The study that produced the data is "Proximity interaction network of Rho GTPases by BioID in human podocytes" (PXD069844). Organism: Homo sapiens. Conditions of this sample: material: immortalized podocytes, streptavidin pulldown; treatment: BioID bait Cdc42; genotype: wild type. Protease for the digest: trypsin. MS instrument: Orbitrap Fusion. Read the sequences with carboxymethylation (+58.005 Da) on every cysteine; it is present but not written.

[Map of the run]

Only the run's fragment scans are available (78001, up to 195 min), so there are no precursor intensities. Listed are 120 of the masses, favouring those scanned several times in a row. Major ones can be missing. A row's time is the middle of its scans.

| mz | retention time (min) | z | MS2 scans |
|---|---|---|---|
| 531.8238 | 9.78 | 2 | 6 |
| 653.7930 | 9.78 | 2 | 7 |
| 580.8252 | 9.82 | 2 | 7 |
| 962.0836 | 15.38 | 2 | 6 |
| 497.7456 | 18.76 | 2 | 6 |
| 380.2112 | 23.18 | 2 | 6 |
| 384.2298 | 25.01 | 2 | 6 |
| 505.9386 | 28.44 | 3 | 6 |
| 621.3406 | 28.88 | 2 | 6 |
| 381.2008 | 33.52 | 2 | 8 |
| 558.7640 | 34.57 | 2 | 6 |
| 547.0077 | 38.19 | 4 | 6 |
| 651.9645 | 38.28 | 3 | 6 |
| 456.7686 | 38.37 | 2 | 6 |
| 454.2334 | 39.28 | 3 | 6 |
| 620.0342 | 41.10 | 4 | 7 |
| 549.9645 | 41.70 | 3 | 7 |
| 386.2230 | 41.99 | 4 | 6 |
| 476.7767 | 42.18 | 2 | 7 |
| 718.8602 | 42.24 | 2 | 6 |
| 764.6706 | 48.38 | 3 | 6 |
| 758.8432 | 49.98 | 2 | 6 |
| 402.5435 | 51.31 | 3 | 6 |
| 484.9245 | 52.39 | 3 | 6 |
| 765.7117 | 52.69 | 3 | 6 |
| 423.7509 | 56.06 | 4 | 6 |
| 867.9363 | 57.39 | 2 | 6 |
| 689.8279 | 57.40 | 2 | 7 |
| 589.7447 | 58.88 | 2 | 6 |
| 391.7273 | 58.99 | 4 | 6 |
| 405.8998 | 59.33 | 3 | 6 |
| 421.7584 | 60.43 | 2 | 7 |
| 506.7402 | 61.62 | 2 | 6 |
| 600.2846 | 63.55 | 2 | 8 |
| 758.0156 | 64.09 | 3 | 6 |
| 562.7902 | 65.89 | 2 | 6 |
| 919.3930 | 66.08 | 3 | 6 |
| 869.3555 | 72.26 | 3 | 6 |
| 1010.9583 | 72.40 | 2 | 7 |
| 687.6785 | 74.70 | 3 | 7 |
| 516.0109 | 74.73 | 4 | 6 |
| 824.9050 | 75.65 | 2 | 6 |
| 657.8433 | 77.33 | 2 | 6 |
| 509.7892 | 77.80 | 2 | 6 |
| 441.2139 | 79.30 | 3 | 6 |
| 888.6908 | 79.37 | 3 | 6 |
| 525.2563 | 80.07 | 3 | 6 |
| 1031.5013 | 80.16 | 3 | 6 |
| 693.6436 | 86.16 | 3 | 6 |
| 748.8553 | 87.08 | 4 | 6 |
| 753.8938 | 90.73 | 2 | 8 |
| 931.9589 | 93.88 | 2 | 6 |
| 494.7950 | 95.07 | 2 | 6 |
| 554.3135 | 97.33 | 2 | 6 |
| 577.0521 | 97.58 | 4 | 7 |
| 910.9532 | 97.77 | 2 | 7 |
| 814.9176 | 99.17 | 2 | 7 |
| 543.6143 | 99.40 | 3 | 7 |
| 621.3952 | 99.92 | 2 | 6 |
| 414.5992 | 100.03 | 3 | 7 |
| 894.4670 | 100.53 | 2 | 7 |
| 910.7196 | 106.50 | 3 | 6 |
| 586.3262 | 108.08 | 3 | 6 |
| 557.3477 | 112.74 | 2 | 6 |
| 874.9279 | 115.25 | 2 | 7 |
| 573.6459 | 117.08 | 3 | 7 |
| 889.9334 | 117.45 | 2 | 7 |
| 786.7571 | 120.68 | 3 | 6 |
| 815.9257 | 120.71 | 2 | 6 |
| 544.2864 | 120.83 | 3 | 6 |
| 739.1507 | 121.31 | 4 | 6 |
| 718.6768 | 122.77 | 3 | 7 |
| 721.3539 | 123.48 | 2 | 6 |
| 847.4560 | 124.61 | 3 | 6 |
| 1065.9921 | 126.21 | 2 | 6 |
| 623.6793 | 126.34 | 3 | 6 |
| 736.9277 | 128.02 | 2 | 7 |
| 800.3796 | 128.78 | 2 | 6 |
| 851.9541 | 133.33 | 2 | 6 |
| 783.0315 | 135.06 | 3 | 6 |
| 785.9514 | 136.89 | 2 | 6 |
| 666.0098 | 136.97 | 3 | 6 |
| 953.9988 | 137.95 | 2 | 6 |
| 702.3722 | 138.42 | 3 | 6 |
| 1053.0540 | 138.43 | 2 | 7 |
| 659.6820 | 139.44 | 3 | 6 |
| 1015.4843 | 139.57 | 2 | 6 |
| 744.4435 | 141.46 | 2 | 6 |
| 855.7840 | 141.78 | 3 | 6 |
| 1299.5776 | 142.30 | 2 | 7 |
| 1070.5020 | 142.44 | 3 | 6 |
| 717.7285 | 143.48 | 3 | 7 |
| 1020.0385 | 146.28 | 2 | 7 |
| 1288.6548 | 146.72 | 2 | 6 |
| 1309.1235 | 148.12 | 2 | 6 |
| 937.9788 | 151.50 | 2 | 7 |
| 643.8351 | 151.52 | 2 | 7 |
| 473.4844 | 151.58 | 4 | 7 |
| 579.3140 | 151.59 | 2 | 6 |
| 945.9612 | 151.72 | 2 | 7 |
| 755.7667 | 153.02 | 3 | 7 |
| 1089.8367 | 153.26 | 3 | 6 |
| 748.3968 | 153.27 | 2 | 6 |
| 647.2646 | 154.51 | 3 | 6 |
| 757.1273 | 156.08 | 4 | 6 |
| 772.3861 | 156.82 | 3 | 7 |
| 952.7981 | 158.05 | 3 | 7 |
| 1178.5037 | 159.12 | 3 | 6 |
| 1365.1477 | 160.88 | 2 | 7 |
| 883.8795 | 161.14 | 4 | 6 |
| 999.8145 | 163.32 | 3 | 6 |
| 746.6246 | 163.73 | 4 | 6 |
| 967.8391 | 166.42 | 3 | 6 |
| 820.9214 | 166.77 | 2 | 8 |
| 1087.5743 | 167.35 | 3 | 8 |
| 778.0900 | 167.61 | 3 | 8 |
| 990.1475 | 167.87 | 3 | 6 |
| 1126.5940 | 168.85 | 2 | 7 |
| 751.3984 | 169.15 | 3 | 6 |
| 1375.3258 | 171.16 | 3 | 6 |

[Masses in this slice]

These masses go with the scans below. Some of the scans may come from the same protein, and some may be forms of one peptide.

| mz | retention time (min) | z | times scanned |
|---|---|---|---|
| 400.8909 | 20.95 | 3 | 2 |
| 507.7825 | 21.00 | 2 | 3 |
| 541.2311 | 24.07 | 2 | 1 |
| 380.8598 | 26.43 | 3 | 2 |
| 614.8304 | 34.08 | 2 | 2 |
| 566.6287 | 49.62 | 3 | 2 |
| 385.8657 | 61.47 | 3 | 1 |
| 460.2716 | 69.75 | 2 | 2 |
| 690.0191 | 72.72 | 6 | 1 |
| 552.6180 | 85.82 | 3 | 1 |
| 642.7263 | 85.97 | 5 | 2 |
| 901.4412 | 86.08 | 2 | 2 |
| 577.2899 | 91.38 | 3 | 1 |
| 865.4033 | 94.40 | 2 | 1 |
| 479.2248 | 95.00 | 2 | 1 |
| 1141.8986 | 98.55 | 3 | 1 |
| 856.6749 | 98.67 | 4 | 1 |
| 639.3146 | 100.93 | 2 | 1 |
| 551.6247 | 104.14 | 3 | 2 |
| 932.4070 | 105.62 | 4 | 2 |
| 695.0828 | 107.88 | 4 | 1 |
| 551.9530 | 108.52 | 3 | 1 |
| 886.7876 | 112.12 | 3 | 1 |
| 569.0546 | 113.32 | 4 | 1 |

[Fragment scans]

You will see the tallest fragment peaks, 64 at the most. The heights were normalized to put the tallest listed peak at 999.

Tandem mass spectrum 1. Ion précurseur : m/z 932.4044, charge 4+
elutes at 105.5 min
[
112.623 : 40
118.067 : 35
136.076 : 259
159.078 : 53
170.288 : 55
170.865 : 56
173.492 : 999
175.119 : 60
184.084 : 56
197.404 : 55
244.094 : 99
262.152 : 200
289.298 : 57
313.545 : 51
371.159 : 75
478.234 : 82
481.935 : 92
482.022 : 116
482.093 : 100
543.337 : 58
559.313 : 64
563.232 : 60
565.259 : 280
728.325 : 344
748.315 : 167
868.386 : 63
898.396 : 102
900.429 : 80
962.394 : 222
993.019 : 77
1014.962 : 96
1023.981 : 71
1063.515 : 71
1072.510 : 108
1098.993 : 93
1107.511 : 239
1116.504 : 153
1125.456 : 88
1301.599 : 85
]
Peak labels: 175.119 = y1 +R | 262.152 = y2 +S | 478.234 = y4 +TD | 565.259 = y5 +S | 728.325 = y6 +Y | 962.394 = y8 +SM(ox) | 1125.456 = y9 +Y | 563.232 = y9++ | 748.315 = y13++ | 244.094 = b3 +ADG | 1116.504 = b21++ | 1301.599 = b25++ | 898.396 = y8-CH4SO | 1107.511 = b21-H2O++ | 159.078 = a2 | 371.159 = internal-PGSE | 136.076 = imm(Y)
Sequence: ADGATSDDLDLHDDRLSYLSAPGSEYSM(ox)YSTDSR
Est. probability: 90%
Protein: Tight junction protein 1 (TJP1, Q07157)

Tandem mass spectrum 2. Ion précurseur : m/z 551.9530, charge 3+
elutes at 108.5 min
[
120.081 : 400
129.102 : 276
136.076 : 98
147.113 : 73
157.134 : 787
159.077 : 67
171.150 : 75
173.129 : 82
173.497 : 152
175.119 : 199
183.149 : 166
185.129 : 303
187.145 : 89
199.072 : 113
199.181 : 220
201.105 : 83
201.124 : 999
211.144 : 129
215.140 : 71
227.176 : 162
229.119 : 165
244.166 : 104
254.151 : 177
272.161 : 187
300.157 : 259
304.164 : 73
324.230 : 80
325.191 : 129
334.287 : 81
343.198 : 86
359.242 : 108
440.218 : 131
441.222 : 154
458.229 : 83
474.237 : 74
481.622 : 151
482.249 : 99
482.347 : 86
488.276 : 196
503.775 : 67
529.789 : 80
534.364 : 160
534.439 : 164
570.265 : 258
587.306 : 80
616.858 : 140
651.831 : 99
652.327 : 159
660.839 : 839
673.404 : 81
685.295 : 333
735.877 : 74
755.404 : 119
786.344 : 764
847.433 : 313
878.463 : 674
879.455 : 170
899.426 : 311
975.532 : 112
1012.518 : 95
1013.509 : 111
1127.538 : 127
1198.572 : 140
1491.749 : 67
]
Peak labels: 175.119 = y1 +R | 304.164 = y2 +E | 441.222 = y3 +H | 570.265 = y4 +E | 685.295 = y5 +N(deam) | 786.344 = y6 +T | 899.426 = y7 +L | 1012.518 = y8 +L | 1127.538 = y9 +D | 1198.572 = y10 +A | 185.129 = b2 +AL | 272.161 = b3 +S | 343.198 = b4 +A | 254.151 = b3-H2O | 325.191 = b4-H2O | 157.134 = a2 | 244.166 = a3 | 300.157 = internal-IAD
Sequence: ALSAIADLLTN(deam)EHER
Est. probability: 99%
Protein: Catenin delta-1 (CTNND1, O60716)

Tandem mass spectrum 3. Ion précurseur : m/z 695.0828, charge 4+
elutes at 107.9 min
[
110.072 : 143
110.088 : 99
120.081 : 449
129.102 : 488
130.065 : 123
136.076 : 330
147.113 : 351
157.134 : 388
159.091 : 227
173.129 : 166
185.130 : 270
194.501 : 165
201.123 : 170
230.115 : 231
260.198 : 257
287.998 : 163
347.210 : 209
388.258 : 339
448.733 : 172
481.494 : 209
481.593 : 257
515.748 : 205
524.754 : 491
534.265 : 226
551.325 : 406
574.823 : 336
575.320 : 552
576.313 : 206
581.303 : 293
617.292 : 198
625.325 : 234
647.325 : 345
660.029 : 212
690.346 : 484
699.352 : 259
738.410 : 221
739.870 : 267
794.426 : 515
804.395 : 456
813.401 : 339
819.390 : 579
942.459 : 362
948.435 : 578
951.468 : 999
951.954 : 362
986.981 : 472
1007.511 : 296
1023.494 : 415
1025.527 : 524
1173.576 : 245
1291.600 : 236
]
Peak labels: 147.113 = y1 +K | 260.198 = y2 +L | 388.258 = y4 +GA | 551.325 = y5 +Y | 794.426 = y7 +GW | 1023.494 = y9 +ND | 647.325 = b11++ | 804.395 = b14++ +LNS | 129.102 = y1-H2O | 948.435 = b8-NH3 | 524.754 = b9-H2O++ | 581.303 = b10-H2O++ | 110.072 = imm(H) | 120.081 = imm(F) | 136.076 = imm(Y) | 159.091 = imm(W)
Sequence: NNHHLFTTTINLNSM(ox)NDGWYGALK
Est. probability: 90%
Protein: Tight junction protein 1 (TJP1, Q07157)

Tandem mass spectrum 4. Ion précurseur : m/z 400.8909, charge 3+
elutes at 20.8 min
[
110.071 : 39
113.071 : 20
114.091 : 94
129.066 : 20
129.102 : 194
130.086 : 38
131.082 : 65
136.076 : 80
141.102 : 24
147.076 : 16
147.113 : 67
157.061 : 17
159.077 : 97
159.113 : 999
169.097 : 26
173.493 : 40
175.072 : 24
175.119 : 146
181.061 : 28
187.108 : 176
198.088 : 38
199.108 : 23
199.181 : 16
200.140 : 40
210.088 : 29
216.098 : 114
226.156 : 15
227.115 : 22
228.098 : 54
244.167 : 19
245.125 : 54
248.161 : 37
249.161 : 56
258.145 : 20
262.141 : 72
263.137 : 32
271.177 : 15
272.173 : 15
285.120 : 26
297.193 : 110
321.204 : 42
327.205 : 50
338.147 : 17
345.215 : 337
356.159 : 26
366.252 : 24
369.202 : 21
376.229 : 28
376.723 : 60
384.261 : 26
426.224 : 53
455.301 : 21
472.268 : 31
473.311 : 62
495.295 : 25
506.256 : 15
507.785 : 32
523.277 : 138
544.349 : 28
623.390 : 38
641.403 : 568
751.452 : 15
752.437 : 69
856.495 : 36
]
Peak labels: 147.113 = y1 +K | 248.161 = y2 +T | 345.215 = y3 +P | 473.311 = y4 +K | 544.349 = y5 +A | 641.403 = y6 +P | 321.204 = y6++ | 856.495 = y8 +SQ | 472.268 = y9++ +S | 507.785 = y10++ +A | 187.108 = b2 +SV | 258.145 = b3 +A | 129.102 = y1-H2O | 130.086 = y1-NH3 | 327.205 = y3-H2O | 455.301 = y4-H2O | 623.390 = y6-H2O | 751.452 = y7-H2O | 752.437 = y7-NH3 | 376.229 = y7-H2O++ | 376.723 = y7-NH3++ | 169.097 = b2-H2O | 159.113 = a2 | 131.082 = internal-AS-CO | 147.076 = internal-SS-CO | 157.061 = internal-SS-H2O | 159.077 = internal-AS | 175.072 = internal-SS | 198.088 = internal-SQ-H2O | 199.108 = internal-PT | 200.140 = internal-AK | 216.098 = internal-SQ | 226.156 = internal-KP | 297.193 = internal-PAK | 495.295 = internal-PAKPT
Sequence: SVASSQPAKPTK
Est. probability: 99%
Protein: Tight junction protein 1 (TJP1, Q07157)

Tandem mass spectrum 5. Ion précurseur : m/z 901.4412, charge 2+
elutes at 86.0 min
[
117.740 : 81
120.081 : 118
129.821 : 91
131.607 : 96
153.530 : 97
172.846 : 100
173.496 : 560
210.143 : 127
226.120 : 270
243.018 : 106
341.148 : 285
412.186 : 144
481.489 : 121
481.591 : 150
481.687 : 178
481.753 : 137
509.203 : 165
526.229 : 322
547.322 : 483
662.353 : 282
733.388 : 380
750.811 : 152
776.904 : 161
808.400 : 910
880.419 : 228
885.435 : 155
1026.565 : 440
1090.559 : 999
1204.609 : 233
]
Peak labels: 547.322 = y5 | 662.353 = y6 +N(deam) | 733.388 = y7 +A | 880.419 = y8 +M(ox) | 1090.559 = y10 +PL | 1204.609 = y11 +N | 808.400 = y15++ | 1026.565 = y10-CH4SO | 226.120 = internal-PQ | 341.148 = internal-PQD | 412.186 = internal-PQDA | 526.229 = internal-PQDAN
Sequence: VSPQDANPLM(ox)AN(deam)GTLTR
Est. probability: 90%
Protein: Catenin delta-1 (CTNND1, O60716)

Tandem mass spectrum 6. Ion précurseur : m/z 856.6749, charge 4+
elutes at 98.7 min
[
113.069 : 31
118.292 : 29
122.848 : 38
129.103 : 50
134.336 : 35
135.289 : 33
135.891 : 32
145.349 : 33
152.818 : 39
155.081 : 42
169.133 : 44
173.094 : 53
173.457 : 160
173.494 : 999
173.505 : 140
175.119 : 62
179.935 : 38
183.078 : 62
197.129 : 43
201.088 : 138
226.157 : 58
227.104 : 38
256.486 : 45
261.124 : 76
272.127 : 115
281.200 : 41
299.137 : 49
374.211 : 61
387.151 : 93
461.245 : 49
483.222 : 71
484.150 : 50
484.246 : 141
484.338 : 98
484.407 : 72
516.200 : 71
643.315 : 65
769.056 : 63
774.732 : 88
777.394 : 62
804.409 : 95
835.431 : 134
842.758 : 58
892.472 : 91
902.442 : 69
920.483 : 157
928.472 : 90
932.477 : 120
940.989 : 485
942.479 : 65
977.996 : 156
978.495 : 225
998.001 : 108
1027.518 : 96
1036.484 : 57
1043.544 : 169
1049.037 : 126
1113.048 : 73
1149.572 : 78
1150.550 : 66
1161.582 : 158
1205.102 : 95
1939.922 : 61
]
Peak labels: 175.119 = y1 +R | 892.472 = y17++ | 940.989 = y18++ +P | 998.001 = y19++ +N | 1113.048 = y21++ +ET | 1161.582 = y22++ +P | 774.732 = y22+++ | 1205.102 = y23++ +S | 201.088 = b2 +AE | 272.127 = b3 +A | 902.442 = b9 | 804.409 = y15-H2O++ | 932.477 = y18-NH3++ | 183.078 = b2-H2O | 173.094 = a2 | 374.211 = internal-PYL | 461.245 = internal-PYLS
Sequence: AEASSPVPYLSPETNPASSTSAVNHNVNLTNVR
Est. probability: 90%
Protein: Tight junction protein 1 (TJP1, Q07157)

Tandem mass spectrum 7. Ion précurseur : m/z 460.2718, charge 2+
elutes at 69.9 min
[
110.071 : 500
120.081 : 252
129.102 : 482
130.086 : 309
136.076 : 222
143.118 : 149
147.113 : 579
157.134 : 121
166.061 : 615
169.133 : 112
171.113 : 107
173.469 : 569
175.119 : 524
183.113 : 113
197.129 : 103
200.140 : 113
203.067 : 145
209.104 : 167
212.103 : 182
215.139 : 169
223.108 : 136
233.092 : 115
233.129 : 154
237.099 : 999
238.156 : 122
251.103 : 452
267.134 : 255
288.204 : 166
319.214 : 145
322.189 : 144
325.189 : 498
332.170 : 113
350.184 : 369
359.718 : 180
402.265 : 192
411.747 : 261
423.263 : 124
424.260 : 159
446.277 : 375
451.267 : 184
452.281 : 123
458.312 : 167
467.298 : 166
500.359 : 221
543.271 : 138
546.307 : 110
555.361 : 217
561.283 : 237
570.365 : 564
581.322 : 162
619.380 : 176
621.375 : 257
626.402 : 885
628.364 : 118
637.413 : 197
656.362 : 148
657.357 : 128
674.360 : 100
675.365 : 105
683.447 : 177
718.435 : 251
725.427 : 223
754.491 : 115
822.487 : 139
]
Peak labels: 147.113 = y1 +K | 570.365 = y5 | 683.447 = y6 +I | 754.491 = y7 +A | 166.061 = b1 +(fo)-H | 237.099 = b2 +A | 350.184 = b3 +I | 561.283 = b5 +PN | 674.360 = b6 +L | 129.102 = y1-H2O | 130.086 = y1-NH3 | 332.170 = b3-H2O | 543.271 = b5-H2O | 656.362 = b6-H2O | 209.104 = a2 | 322.189 = a3 | 451.267 = precursor-H2O++ | 325.189 = internal-IPN | 424.260 = internal-PNLV | 110.071 = imm(H)
Sequence: (fo)-HAIPNLVK
Est. probability: 90%
Protein: Catenin delta-1 (CTNND1, O60716)

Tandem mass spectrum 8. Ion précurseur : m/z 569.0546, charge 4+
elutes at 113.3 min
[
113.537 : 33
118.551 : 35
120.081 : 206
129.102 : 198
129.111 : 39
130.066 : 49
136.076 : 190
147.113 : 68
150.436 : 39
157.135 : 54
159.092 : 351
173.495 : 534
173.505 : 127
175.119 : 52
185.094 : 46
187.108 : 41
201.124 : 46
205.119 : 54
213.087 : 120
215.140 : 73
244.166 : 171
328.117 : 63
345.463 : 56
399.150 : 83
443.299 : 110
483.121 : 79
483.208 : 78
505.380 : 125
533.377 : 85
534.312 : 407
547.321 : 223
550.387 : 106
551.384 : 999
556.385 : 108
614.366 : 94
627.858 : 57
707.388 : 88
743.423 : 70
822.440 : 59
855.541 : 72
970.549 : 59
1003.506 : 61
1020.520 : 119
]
Peak labels: 147.113 = y1 +K | 244.166 = y2 +P | 443.299 = y4 +AK | 556.385 = y5 +L | 855.541 = y8 +DAL | 970.549 = y9 +D | 534.312 = y10++ +P | 614.366 = b5 | 743.423 = b6 +E | 1020.520 = b8 +NY | 129.102 = y1-H2O | 1003.506 = b8-NH3 | 328.117 = internal-PDD | 399.150 = internal-PDDA | 136.076 = imm(Y) | 159.092 = imm(W)
Sequence: KLSWVENYWPDDALLAKPK
Est. probability: 99%
Protein: Lysine-specific demethylase PHF2 (PHF2, O75151)

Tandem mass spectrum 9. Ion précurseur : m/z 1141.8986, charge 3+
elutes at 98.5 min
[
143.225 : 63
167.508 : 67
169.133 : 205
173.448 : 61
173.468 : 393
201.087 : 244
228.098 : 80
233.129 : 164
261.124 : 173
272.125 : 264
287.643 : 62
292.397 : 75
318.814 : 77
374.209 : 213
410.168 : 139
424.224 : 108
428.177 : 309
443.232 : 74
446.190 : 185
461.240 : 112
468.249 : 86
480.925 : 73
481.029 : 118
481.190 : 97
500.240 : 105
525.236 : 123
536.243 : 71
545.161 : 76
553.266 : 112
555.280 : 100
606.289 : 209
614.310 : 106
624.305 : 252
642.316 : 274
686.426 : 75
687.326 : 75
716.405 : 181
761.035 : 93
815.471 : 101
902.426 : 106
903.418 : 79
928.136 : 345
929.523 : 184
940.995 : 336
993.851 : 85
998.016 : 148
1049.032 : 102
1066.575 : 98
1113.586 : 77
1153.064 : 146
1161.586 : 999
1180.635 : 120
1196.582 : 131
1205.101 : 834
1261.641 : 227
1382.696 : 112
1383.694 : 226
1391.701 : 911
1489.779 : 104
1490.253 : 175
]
The same neutral mass as scan 6, in a different charge state and at about the same time. The peaks in common include that scan's b2, b3, b9, y18++, y19++, y22++ and y23++.
Peak labels: 716.405 = y6 | 815.471 = y7 +V | 929.523 = y8 +N | 1066.575 = y9 +H | 1180.635 = y10 +N | 940.995 = y18++ | 998.016 = y19++ +N | 1161.586 = y22++ +PET | 1205.101 = y23++ +S | 1261.641 = y24++ +L | 1391.701 = y26++ +PY | 1489.779 = y28++ +PV | 201.087 = b2 +AE | 272.125 = b3 +A | 446.190 = b5 +SS | 642.316 = b7 +PV | 902.426 = b9 +PY | 1153.064 = y22-NH3++ | 1196.582 = y23-NH3++ | 1382.696 = y26-H2O++ | 428.177 = b5-H2O | 525.236 = b6-H2O | 624.305 = b7-H2O | 233.129 = internal-PY-CO | 261.124 = internal-PY | 374.209 = internal-PYL | 461.240 = internal-PYLS
Sequence: AEASSPVPYLSPETNPASSTSAVNHNVNLTNVR
Est. probability: 90%
Protein: Tight junction protein 1 (TJP1, Q07157)

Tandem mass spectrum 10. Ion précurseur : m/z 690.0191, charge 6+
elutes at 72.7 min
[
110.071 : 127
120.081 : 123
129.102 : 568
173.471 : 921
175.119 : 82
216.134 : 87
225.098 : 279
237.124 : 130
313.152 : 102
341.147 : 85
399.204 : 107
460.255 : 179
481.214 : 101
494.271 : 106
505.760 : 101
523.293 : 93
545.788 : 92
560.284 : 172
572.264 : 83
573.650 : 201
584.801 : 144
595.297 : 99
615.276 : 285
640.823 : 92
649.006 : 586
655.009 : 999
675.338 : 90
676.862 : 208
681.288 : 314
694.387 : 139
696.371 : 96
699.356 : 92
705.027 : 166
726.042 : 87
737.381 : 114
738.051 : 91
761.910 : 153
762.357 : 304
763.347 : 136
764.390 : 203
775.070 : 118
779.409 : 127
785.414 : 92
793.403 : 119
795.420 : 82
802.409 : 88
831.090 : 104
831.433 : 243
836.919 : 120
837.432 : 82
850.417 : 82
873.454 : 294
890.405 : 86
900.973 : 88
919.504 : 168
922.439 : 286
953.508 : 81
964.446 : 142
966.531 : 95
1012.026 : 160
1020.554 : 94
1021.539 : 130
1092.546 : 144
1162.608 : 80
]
Peak labels: 399.204 = y3 +HDK | 615.276 = y5 +SE | 762.357 = y6 +F | 890.405 = y7 +Q | 850.417 = y15++ | 1012.026 = y18++ +PII | 572.264 = b5 | 964.446 = b9 | 1092.546 = b10 +K | 595.297 = b11++ +P | 793.403 = b15++ | 836.919 = b16++ +S | 900.973 = b17++ +K | 1021.539 = b20++ +PSG | 705.027 = b21+++ +A | 737.381 = b22+++ +P | 775.070 = b23+++ +I | 129.102 = y1-H2O | 699.356 = b13-H2O++ | 216.134 = a2 | 313.152 = internal-PSGA | 523.293 = internal-PSGAPI | 110.071 = imm(H) | 120.081 = imm(F)
Sequence: KDVNDTGSFKPPEVASKPSGAPIIGPKPTSQNQFSEHDK
Est. probability: 90%
Protein: Tight junction protein 1 (TJP1, Q07157)

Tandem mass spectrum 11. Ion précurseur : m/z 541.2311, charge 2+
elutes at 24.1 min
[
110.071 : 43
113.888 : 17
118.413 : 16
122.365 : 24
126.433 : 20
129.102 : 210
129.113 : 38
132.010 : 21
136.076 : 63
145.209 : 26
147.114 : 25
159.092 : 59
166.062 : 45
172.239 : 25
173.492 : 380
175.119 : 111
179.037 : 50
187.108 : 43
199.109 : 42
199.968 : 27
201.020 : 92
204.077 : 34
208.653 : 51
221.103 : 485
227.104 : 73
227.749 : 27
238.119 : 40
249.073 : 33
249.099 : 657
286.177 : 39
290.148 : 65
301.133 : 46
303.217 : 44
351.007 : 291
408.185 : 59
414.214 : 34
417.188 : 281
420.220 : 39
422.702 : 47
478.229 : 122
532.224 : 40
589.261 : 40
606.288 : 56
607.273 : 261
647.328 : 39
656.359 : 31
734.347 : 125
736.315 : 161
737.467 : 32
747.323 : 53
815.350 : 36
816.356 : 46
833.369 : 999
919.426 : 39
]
Peak labels: 175.119 = y1 +R | 478.229 = y4 +SSE | 607.273 = y5 +E | 736.315 = y6 +E | 833.369 = y7 +P | 417.188 = y7++ | 249.099 = b2 +(pyro)-QH | 589.261 = y5-H2O | 408.185 = y7-H2O++ | 221.103 = a2 | 532.224 = precursor-H2O++ | 199.109 = internal-PE-CO | 227.104 = internal-PE | 110.071 = imm(H) | 129.113 = imm(R)
Sequence: (pyro)-QHPEESSER
Est. probability: 99%
Protein: Tight junction protein 1 (TJP1, Q07157)

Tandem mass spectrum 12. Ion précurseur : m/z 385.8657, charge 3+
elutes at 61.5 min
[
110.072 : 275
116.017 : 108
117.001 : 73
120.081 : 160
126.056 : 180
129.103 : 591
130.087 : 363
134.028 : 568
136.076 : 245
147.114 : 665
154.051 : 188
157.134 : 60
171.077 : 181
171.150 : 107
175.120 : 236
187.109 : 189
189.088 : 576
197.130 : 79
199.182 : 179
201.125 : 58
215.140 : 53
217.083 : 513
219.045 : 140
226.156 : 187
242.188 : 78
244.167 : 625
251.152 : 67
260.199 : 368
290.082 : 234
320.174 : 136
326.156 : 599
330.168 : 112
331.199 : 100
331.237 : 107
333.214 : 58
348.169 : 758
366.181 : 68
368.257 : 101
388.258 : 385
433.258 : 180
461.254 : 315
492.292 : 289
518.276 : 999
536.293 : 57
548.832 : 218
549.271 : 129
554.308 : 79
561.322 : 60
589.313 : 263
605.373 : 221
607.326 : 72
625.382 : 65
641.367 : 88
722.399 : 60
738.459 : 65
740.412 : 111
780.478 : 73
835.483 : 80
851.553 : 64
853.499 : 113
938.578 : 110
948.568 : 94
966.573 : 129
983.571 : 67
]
Peak labels: 147.114 = y1 +K | 260.199 = y2 +L | 331.237 = y3 +A | 388.258 = y4 +G | 549.271 = y5 +C | 366.181 = b3 +EVH | 536.293 = b5 +LG | 607.326 = b6 +A | 129.103 = y1-H2O | 130.087 = y1-NH3 | 242.188 = y2-H2O | 348.169 = b3-H2O | 461.254 = b4-H2O | 518.276 = b5-H2O | 589.313 = b6-H2O | 201.125 = a2 | 290.082 = internal-GAC | 110.072 = imm(H)
Sequence: EVHLGACGALK
Est. probability: 99%
Protein: Catenin delta-1 (CTNND1, O60716)

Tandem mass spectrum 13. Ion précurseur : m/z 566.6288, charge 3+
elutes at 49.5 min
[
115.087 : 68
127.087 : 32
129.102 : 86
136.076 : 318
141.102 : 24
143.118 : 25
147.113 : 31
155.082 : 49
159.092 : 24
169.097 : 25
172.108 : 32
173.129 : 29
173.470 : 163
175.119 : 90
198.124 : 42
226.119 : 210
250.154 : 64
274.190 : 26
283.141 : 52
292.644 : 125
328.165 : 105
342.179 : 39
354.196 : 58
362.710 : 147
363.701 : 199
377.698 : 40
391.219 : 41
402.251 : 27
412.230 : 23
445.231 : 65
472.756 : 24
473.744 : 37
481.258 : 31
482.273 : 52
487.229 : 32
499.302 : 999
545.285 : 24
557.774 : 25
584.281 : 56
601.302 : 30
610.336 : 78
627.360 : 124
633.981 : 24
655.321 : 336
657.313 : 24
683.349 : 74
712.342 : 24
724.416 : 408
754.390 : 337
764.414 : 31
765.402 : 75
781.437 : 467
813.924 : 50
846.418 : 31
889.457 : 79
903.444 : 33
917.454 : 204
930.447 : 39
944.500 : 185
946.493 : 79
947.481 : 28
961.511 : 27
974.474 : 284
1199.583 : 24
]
Peak labels: 175.119 = y1 +R | 274.190 = y2 +V | 402.251 = y3 +Q | 499.302 = y4 +P | 250.154 = y4++ | 627.360 = y5 +Q | 724.416 = y6 +P | 362.710 = y6++ | 781.437 = y7 +G | 391.219 = y7++ | 944.500 = y8 +Y | 472.756 = y8++ | 765.402 = y13++ | 813.924 = y14++ +P | 169.097 = b2 +AP | 412.230 = b4 +SR | 655.321 = b6 +QD | 328.165 = b6++ | 754.390 = b7 +V | 377.698 = b7++ | 917.454 = b8 +Y | 974.474 = b9 +G | 1199.583 = b11 +PQ | 482.273 = y4-NH3 | 610.336 = y5-NH3 | 354.196 = y6-NH3++ | 764.414 = y7-NH3 | 141.102 = a2 | 889.457 = a8 | 127.087 = internal-GP-CO | 155.082 = internal-GP | 198.124 = internal-PQ-CO | 226.119 = internal-PQ | 283.141 = internal-GPQ | 487.229 = internal-SRQD | 584.281 = internal-PSRQD | 683.349 = internal-PSRQDV | 136.076 = imm(Y)
Sequence: APSRQDVYGPQPQVR
Est. probability: 99%
Protein: Catenin delta-1 (CTNND1, O60716)

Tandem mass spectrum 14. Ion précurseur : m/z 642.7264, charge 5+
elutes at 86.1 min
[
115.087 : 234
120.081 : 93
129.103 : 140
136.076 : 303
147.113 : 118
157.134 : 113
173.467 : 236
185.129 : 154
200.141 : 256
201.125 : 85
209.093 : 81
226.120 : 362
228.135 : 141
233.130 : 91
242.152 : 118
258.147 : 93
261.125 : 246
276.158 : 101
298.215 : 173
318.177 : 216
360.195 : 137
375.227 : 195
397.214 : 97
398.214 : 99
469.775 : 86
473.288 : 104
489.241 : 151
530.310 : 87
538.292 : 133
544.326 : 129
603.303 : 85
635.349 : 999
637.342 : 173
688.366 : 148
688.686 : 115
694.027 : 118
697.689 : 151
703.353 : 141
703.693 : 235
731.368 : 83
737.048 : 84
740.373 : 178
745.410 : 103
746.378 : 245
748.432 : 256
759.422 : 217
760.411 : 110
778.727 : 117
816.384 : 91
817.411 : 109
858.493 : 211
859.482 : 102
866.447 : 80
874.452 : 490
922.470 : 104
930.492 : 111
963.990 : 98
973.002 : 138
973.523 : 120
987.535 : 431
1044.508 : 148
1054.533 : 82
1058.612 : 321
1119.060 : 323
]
Peak labels: 147.113 = y1 +K | 276.158 = y2 +E | 375.227 = y3 +V | 538.292 = y4 +Y | 635.349 = y5 +P | 318.177 = y5++ | 748.432 = y6 +L | 973.523 = y8 +PQ | 688.366 = y17+++ | 209.093 = b2 +(pyro)-QP | 603.303 = b6 | 922.470 = b17++ | 973.002 = b18++ +T | 1054.533 = b19++ +Y | 703.353 = b19+++ | 1119.060 = b20++ +E | 746.378 = b20+++ | 778.727 = b21+++ +P | 129.103 = y1-H2O | 258.147 = y2-H2O | 858.493 = y7-H2O | 963.990 = b18-H2O++ | 360.195 = internal-PYV | 489.241 = internal-PYVE | 136.076 = imm(Y) | 703.693 = b19+++ iso1
Sequence: (pyro)-QPAVSHPGHRPDKEPNLTYEPQLPYVEK
Est. probability: 90%
Protein: Tight junction protein 1 (TJP1, Q07157)

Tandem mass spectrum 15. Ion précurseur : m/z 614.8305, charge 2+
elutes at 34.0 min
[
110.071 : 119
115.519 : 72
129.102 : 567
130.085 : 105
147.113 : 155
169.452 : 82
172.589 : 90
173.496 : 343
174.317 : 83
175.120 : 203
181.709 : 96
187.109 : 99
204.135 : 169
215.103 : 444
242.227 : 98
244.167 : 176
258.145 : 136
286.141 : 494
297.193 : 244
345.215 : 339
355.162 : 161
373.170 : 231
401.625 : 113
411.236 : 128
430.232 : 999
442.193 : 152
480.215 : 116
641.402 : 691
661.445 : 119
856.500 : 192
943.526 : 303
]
Against scan 4, this peptide measures about 28.00 Da heavier. The peaks in common include that scan's y1, y3, y6 and y8. Moved by the same mass: scan 4's b2 to 215.103, b3 to 286.141.
Peak labels: 147.113 = y1 +K | 345.215 = y3 +PT | 641.402 = y6 +PAK | 856.500 = y8 +SQ | 943.526 = y9 +S | 215.103 = b2 +(fo)-SV | 286.141 = b3 +A | 373.170 = b4 +S | 129.102 = y1-H2O | 130.085 = y1-NH3 | 355.162 = b4-H2O | 442.193 = b5-H2O | 187.109 = a2 | 258.145 = a3 | 297.193 = internal-PAK
Sequence: (fo)-SVASSQPAKPTK
Est. probability: 85%
Alternatives: another sequence or form (confidence 15%)
Protein: Tight junction protein 1 (TJP1, Q07157)

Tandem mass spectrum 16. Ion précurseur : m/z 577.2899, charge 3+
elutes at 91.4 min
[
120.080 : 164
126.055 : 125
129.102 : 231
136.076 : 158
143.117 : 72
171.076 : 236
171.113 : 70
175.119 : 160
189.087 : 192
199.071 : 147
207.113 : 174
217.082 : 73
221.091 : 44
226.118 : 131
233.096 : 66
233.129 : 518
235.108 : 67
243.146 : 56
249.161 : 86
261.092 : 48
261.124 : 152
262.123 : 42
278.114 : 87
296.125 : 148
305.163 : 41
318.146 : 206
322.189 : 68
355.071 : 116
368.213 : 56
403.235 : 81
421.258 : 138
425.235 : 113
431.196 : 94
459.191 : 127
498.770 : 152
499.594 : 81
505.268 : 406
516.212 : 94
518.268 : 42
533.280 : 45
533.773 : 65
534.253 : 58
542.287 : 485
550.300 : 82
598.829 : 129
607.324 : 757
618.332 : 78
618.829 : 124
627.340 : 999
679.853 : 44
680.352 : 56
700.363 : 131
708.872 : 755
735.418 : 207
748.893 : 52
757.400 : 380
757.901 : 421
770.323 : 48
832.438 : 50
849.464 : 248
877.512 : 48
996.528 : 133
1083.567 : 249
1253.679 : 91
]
Peak labels: 175.119 = y1 +R | 322.189 = y2 +F | 421.258 = y3 +V | 550.300 = y4 +E | 607.324 = y5 +G | 735.418 = y6 +K | 368.213 = y6++ | 849.464 = y7 +N | 425.235 = y7++ | 996.528 = y8 +F | 498.770 = y8++ | 1083.567 = y9 +S | 542.287 = y9++ | 598.829 = y10++ +L | 1253.679 = y11 +G | 627.340 = y11++ | 708.872 = y12++ +Y | 757.400 = y13++ +P | 505.268 = y13+++ | 217.082 = b2 +ES | 305.163 = y2-NH3 | 533.280 = y4-NH3 | 832.438 = y7-NH3 | 533.773 = y9-NH3++ | 618.332 = y11-H2O++ | 618.829 = y11-NH3++ | 700.363 = y12-NH3++ | 199.071 = b2-H2O | 296.125 = b3-H2O | 459.191 = b4-H2O | 516.212 = b5-H2O | 189.087 = a2 | 143.117 = internal-GL-CO | 171.113 = internal-GL | 207.113 = internal-SF-CO | 221.091 = internal-YG | 233.129 = internal-PY-CO | 235.108 = internal-SF | 243.146 = internal-NK | 261.124 = internal-PY | 262.123 = internal-FN | 318.146 = internal-PYG | 518.268 = internal-PYGLS | 120.080 = imm(F) | 136.076 = imm(Y) | 757.901 = y13++ iso1
Sequence: ESPYGLSFNKGEVFR
Est. probability: 99%
Protein: Tight junction protein 1 (TJP1, Q07157)

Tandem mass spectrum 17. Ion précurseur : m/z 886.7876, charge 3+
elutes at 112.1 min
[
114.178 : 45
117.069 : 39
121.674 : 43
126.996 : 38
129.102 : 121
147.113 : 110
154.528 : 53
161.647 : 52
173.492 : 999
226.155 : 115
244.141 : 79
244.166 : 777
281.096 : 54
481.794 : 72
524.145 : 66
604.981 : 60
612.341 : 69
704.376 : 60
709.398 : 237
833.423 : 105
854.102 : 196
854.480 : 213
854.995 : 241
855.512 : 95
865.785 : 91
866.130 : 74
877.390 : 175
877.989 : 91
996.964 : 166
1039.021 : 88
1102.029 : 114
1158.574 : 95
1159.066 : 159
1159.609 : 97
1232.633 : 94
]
Peak labels: 147.113 = y1 +K | 244.166 = y2 +P | 1039.021 = y18++ | 1159.609 = y20++ +QL | 996.964 = b18++ | 1102.029 = b20++ +PI | 1158.574 = b21++ +L | 129.102 = y1-H2O | 226.155 = a3 | 1159.066 = b21++ iso1
Sequence: VPGSQLTLGYM(ox)EEHGFTEPILVPK
Est. probability: 90%
Protein: Lysine-specific demethylase PHF2 (PHF2, O75151)

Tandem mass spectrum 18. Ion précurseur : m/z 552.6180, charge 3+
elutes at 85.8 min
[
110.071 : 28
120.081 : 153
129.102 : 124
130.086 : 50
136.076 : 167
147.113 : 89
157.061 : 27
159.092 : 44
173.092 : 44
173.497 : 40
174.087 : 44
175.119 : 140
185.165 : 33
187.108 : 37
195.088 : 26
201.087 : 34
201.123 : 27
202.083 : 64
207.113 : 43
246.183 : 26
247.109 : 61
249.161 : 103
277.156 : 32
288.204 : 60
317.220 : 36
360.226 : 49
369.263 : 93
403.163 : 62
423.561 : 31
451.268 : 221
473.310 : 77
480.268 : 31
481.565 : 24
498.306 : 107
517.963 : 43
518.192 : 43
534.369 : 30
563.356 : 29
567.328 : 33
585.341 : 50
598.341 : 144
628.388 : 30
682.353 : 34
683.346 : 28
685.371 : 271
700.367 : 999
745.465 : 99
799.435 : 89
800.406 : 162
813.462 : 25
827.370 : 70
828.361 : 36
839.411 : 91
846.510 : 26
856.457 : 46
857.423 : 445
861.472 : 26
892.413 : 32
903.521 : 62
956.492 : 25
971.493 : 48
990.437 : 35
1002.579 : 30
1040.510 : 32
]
Peak labels: 175.119 = y1 +R | 288.204 = y2 +I | 451.268 = y3 +Y | 598.341 = y4 +F | 685.371 = y5 +S | 800.406 = y6 +D | 857.423 = y7 +G | 956.492 = y8 +V | 369.263 = b3 +RIV | 498.306 = b4 +E | 585.341 = b5 +S | 700.367 = b6 +D | 799.435 = b7 +V | 856.457 = b8 +G | 971.493 = b9 +D | 839.411 = y7-H2O | 567.328 = b5-H2O | 682.353 = b6-H2O | 683.346 = b6-NH3 | 1040.510 = b10-H2O | 249.161 = internal-YI-CO | 277.156 = internal-YI | 120.081 = imm(F) | 136.076 = imm(Y)
Sequence: RIVESDVGDSFYIR
Est. probability: 99%
Protein: Tight junction protein 1 (TJP1, Q07157)

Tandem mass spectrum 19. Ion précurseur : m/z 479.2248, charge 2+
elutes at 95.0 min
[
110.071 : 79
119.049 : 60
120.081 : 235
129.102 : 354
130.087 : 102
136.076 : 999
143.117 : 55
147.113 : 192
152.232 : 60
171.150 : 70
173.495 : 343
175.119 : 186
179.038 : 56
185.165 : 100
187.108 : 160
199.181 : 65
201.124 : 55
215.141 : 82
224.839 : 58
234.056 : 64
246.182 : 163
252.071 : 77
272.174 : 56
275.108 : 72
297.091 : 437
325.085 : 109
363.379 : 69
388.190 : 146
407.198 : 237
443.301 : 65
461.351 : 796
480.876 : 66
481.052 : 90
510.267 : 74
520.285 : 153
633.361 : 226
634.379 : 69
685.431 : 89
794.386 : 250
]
Peak labels: 147.113 = y1 +K | 246.182 = y2 +V | 407.198 = y3 +C | 520.285 = y4 +I | 633.361 = y5 +L | 794.386 = y6 +C | 325.085 = b2 +YC | 129.102 = y1-H2O | 130.087 = y1-NH3 | 297.091 = a2 | 275.108 = internal-CL | 388.190 = internal-CLI | 136.076 = imm(Y)
Sequence: YCLICVK
Est. probability: 99%
Protein: Lysine-specific demethylase PHF2 (PHF2, O75151)

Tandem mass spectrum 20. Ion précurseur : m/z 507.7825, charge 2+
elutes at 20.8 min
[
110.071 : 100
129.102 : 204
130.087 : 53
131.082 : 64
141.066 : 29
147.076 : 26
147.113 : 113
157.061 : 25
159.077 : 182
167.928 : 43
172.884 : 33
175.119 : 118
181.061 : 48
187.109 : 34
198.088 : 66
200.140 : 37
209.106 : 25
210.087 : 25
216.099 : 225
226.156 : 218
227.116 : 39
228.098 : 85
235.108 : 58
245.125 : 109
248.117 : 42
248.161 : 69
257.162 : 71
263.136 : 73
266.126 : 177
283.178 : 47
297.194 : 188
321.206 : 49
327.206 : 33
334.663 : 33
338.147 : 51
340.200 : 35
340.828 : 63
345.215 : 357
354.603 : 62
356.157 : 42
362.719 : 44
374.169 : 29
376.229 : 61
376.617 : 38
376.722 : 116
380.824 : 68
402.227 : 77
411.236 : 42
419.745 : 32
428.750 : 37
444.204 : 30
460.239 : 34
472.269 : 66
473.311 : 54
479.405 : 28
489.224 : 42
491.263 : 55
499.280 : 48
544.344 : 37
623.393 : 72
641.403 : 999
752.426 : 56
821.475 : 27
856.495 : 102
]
Relative to scan 4, this peptide measures about 186.10 Da lighter. Shared peaks include that scan's y2, y3, y4, y5, y6, y6++, y8 and y9++.
Peak labels: 147.113 = y1 +K | 248.161 = y2 +T | 345.215 = y3 +P | 473.311 = y4 +K | 544.344 = y5 +A | 641.403 = y6 +P | 321.206 = y6++ | 856.495 = y8 +SQ | 428.750 = y8++ | 472.269 = y9++ +S | 159.077 = b2 +AS | 374.169 = b4 +SQ | 129.102 = y1-H2O | 130.087 = y1-NH3 | 327.206 = y3-H2O | 623.393 = y6-H2O | 752.426 = y7-NH3 | 376.229 = y7-H2O++ | 376.722 = y7-NH3++ | 419.745 = y8-H2O++ | 141.066 = b2-H2O | 228.098 = b3-H2O | 356.157 = b4-H2O | 131.082 = a2 | 499.280 = precursor-NH3++ | 198.088 = internal-SQ-H2O | 200.140 = internal-AK | 216.099 = internal-SQ | 226.156 = internal-KP | 297.194 = internal-PAK
Sequence: ASSQPAKPTK
Est. probability: 99%
Protein: Tight junction protein 1 (TJP1, Q07157)

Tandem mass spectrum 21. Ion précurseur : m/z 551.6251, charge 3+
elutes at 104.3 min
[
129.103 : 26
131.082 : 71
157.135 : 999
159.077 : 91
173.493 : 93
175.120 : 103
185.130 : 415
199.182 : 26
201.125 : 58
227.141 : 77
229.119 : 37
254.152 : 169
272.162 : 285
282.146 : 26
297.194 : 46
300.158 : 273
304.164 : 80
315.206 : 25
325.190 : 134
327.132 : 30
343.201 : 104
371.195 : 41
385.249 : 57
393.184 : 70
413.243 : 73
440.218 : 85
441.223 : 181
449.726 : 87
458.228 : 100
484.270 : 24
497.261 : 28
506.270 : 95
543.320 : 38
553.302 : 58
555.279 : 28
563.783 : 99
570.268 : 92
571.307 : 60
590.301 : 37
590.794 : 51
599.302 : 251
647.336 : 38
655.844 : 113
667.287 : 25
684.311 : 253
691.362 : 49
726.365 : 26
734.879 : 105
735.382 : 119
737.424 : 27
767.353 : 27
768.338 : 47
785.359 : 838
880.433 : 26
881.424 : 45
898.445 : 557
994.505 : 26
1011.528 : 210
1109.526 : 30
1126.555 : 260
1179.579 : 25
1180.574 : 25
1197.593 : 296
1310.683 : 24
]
Relative to scan 2, the neutral mass is about 0.98 Da lighter. Recurring here: that scan's b2, b3, b4, y1, y2, y3 and y4. Moved by the same mass: scan 2's y5 to 684.311, y6 to 785.359, y7 to 898.445, y8 to 1011.528, y9 to 1126.555.
Peak labels: 175.120 = y1 +R | 304.164 = y2 +E | 441.223 = y3 +H | 570.268 = y4 +E | 684.311 = y5 +N | 785.359 = y6 +T | 393.184 = y6++ | 898.445 = y7 +L | 449.726 = y7++ | 1011.528 = y8 +L | 506.270 = y8++ | 1126.555 = y9 +D | 563.783 = y9++ | 1197.593 = y10 +A | 599.302 = y10++ | 1310.683 = y11 +I | 655.844 = y11++ | 691.362 = y12++ +A | 734.879 = y13++ +S | 185.130 = b2 +AL | 272.162 = b3 +S | 343.201 = b4 +A | 667.287 = y5-NH3 | 767.353 = y6-H2O | 768.338 = y6-NH3 | 880.433 = y7-H2O | 881.424 = y7-NH3 | 994.505 = y8-NH3 | 497.261 = y8-H2O++ | 1109.526 = y9-NH3 | 1179.579 = y10-H2O | 1180.574 = y10-NH3 | 590.301 = y10-H2O++ | 647.336 = y11-NH3++ | 726.365 = y13-NH3++ | 254.152 = b3-H2O | 325.190 = b4-H2O | 737.424 = b8-H2O | 157.135 = a2 | 315.206 = a4 | 131.082 = internal-SA-CO | 159.077 = internal-SA | 201.125 = internal-LS | 229.119 = internal-DL | 300.158 = internal-IAD | 371.195 = internal-AIAD | 385.249 = internal-LSAI | 413.243 = internal-IADL | 458.228 = internal-LTNE | 735.382 = y13++ iso1
Sequence: ALSAIADLLTNEHER
Est. probability: 99%
Protein: Catenin delta-1 (CTNND1, O60716)

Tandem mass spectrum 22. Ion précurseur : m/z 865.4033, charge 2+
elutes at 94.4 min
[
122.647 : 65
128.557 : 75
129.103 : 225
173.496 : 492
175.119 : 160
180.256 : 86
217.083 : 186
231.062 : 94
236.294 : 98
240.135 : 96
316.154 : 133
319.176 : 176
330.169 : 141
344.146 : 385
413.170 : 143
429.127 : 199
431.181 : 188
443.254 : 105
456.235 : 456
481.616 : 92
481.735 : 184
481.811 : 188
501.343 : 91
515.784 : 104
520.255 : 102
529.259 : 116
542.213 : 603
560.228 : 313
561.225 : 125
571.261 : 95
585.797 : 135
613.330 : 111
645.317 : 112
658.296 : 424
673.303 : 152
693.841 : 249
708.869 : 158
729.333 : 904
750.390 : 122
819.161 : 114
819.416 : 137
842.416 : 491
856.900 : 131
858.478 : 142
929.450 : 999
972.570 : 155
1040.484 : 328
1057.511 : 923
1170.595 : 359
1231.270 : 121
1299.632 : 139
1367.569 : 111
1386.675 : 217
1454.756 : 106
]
Peak labels: 175.119 = y1 +R | 319.176 = y3 +SG | 456.235 = y4 +H | 571.261 = y5 +D | 658.296 = y6 +S | 729.333 = y7 +A | 842.416 = y8 +L | 929.450 = y9 +S | 1057.511 = y10 +Q | 529.259 = y10++ | 1170.595 = y11 +I | 585.797 = y11++ | 1299.632 = y12 +E | 1386.675 = y13 +S | 693.841 = y13++ | 750.390 = y14++ +I | 231.062 = b2 +DD | 344.146 = b3 +I | 431.181 = b4 +S | 560.228 = b5 +E | 673.303 = b6 +I | 1040.484 = y10-NH3 | 520.255 = y10-H2O++ | 413.170 = b4-H2O | 542.213 = b5-H2O | 316.154 = a3 | 645.317 = a6 | 856.900 = precursor-NH3++ | 217.083 = internal-SE | 330.169 = internal-ISE | 443.254 = internal-ISEI
Sequence: DDISEIQSLASDHSGR
Est. probability: 99%
Protein: Tight junction protein 1 (TJP1, Q07157)

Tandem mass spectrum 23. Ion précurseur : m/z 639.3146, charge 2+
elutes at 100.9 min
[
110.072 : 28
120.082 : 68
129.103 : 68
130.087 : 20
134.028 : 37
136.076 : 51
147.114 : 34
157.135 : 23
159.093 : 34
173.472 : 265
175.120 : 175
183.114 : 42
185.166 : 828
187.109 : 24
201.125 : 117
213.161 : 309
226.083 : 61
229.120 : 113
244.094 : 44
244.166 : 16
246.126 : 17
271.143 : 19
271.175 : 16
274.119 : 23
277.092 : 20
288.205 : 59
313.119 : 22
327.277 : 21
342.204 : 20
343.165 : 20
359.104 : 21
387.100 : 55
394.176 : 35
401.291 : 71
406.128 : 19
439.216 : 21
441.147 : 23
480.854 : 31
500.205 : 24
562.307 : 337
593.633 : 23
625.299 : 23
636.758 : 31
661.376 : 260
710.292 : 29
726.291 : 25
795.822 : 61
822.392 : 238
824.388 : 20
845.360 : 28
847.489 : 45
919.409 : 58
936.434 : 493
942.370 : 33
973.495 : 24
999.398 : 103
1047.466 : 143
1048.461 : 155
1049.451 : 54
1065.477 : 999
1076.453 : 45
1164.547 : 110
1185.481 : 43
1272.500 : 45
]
Peak labels: 175.120 = y1 +R | 288.205 = y2 +L | 401.291 = y3 +L | 562.307 = y4 +C | 661.376 = y5 +V | 822.392 = y6 +C | 936.434 = y7 +N | 1065.477 = y8 +E | 1164.547 = y9 +V | 213.161 = b2 +LV | 342.204 = b3 +E | 271.175 = y2-NH3 | 919.409 = y7-NH3 | 1047.466 = y8-H2O | 185.166 = a2 | 226.083 = internal-EN-H2O | 244.094 = internal-EN | 343.165 = internal-VEN | 1048.461 = y8-H2O iso1
Sequence: LVENCVCLLR
Est. probability: 99%
Protein: Catenin delta-1 (CTNND1, O60716)
Likely also present: LDVGNFSWGSECCTRK, charge 3, m/z 639.94; its peaks: 147.114 = y1 | 229.120 = b2 | 726.291 = y5 | 942.370 = y7 | 999.398 = y8 | 1185.481 = y9 | 1272.500 = y10

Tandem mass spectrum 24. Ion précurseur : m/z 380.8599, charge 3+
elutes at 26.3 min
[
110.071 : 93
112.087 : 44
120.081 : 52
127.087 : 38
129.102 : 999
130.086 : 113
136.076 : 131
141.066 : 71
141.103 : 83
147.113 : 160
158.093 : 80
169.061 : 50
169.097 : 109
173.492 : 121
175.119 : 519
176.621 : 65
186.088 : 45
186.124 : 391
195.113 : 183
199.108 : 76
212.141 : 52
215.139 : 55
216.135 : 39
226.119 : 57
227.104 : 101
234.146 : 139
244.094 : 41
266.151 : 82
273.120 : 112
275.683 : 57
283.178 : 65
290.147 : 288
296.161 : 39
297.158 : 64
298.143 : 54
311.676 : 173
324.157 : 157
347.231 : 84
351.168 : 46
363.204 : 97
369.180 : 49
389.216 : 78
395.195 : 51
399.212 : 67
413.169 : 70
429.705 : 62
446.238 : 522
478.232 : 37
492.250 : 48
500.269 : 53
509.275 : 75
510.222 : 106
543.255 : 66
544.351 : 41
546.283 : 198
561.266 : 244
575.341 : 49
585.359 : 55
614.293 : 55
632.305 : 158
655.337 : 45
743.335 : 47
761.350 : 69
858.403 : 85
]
Peak labels: 175.119 = y1 +R | 290.147 = y2 +D | 389.216 = y3 +V | 195.113 = y3++ | 446.238 = y4 +G | 561.266 = y5 +D | 632.305 = y6 +A | 761.350 = y7 +E | 858.403 = y8 +P | 429.705 = y8++ | 478.232 = y9++ +P | 186.124 = b2 +GK | 283.178 = b3 +P | 509.275 = b5 +PE | 158.093 = y1-NH3 | 273.120 = y2-NH3 | 543.255 = y5-H2O | 614.293 = y6-H2O | 743.335 = y7-H2O | 169.097 = b2-NH3 | 266.151 = b3-NH3 | 363.204 = b4-NH3 | 492.250 = b5-NH3 | 199.108 = internal-PE-CO | 227.104 = internal-PE | 244.094 = internal-ADG | 298.143 = internal-PEA | 324.157 = internal-PPE | 395.195 = internal-PPEA | 413.169 = internal-PEAD | 510.222 = internal-PPEAD | 112.087 = imm(R-NH3)
Sequence: GKPPEADGVDR
Est. probability: 99%
Protein: Tight junction protein 1 (TJP1, Q07157)

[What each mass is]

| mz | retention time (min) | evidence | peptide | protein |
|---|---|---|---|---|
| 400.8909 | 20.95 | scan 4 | SVASSQPAKPTK | TJP1 |
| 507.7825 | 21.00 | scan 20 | ASSQPAKPTK | TJP1 |
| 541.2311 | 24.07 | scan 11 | (pyro)-QHPEESSER | TJP1 |
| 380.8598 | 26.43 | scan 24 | GKPPEADGVDR | TJP1 |
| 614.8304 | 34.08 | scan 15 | (fo)-SVASSQPAKPTK | TJP1 |
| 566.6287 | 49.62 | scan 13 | APSRQDVYGPQPQVR | CTNND1 |
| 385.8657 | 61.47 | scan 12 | EVHLGACGALK | CTNND1 |
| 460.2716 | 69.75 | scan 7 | (fo)-HAIPNLVK | CTNND1 |
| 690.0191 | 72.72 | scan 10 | KDVNDTGSFKPPEVASKPSGAPIIGPKPTSQNQFSEHDK | TJP1 |
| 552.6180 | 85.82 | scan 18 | RIVESDVGDSFYIR | TJP1 |
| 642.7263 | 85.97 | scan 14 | (pyro)-QPAVSHPGHRPDKEPNLTYEPQLPYVEK | TJP1 |
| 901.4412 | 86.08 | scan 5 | VSPQDANPLM(ox)AN(deam)GTLTR | CTNND1 |
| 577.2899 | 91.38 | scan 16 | ESPYGLSFNKGEVFR | TJP1 |
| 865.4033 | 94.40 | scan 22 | DDISEIQSLASDHSGR | TJP1 |
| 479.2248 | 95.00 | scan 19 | YCLICVK | PHF2 |
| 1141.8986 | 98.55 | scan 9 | AEASSPVPYLSPETNPASSTSAVNHNVNLTNVR | TJP1 |
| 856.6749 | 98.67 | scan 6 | AEASSPVPYLSPETNPASSTSAVNHNVNLTNVR | TJP1 |
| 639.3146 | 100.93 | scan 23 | LVENCVCLLR | CTNND1 |
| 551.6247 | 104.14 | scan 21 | ALSAIADLLTNEHER | CTNND1 |
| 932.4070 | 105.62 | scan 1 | ADGATSDDLDLHDDRLSYLSAPGSEYSM(ox)YSTDSR | TJP1 |
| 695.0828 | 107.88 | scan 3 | NNHHLFTTTINLNSM(ox)NDGWYGALK | TJP1 |
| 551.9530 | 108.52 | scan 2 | ALSAIADLLTN(deam)EHER | CTNND1 |
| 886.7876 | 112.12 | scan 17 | VPGSQLTLGYM(ox)EEHGFTEPILVPK | PHF2 |
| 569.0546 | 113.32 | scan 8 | KLSWVENYWPDDALLAKPK | PHF2 |

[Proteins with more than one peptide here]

- Scans 1, 3, 4, 6, 9, 10, 11, 14, 15, 16, 18, 20, 22 and 24: 12 peptides of Tight junction protein 1 (TJP1, Q07157). These scans cover residues 175-186, 287-302, 509-522, 530-544, 764-787, 805-838, 923-955, 1021-1048, 1118-1126, 1283-1321 and 1402-1412 of its 1748 residues.
- Scans 2, 5, 7, 12, 13, 21 and 23: 6 peptides of Catenin delta-1 (CTNND1, O60716). These scans cover residues 46-62, 250-264, 423-433, 575-584, 711-725 and 750-757 of its 968 residues.
- Scans 8, 17 and 19: 3 peptides of Lysine-specific demethylase PHF2 (PHF2, O75151). These scans cover residues 108-131, 214-232 and 236-242 of its 1096 residues.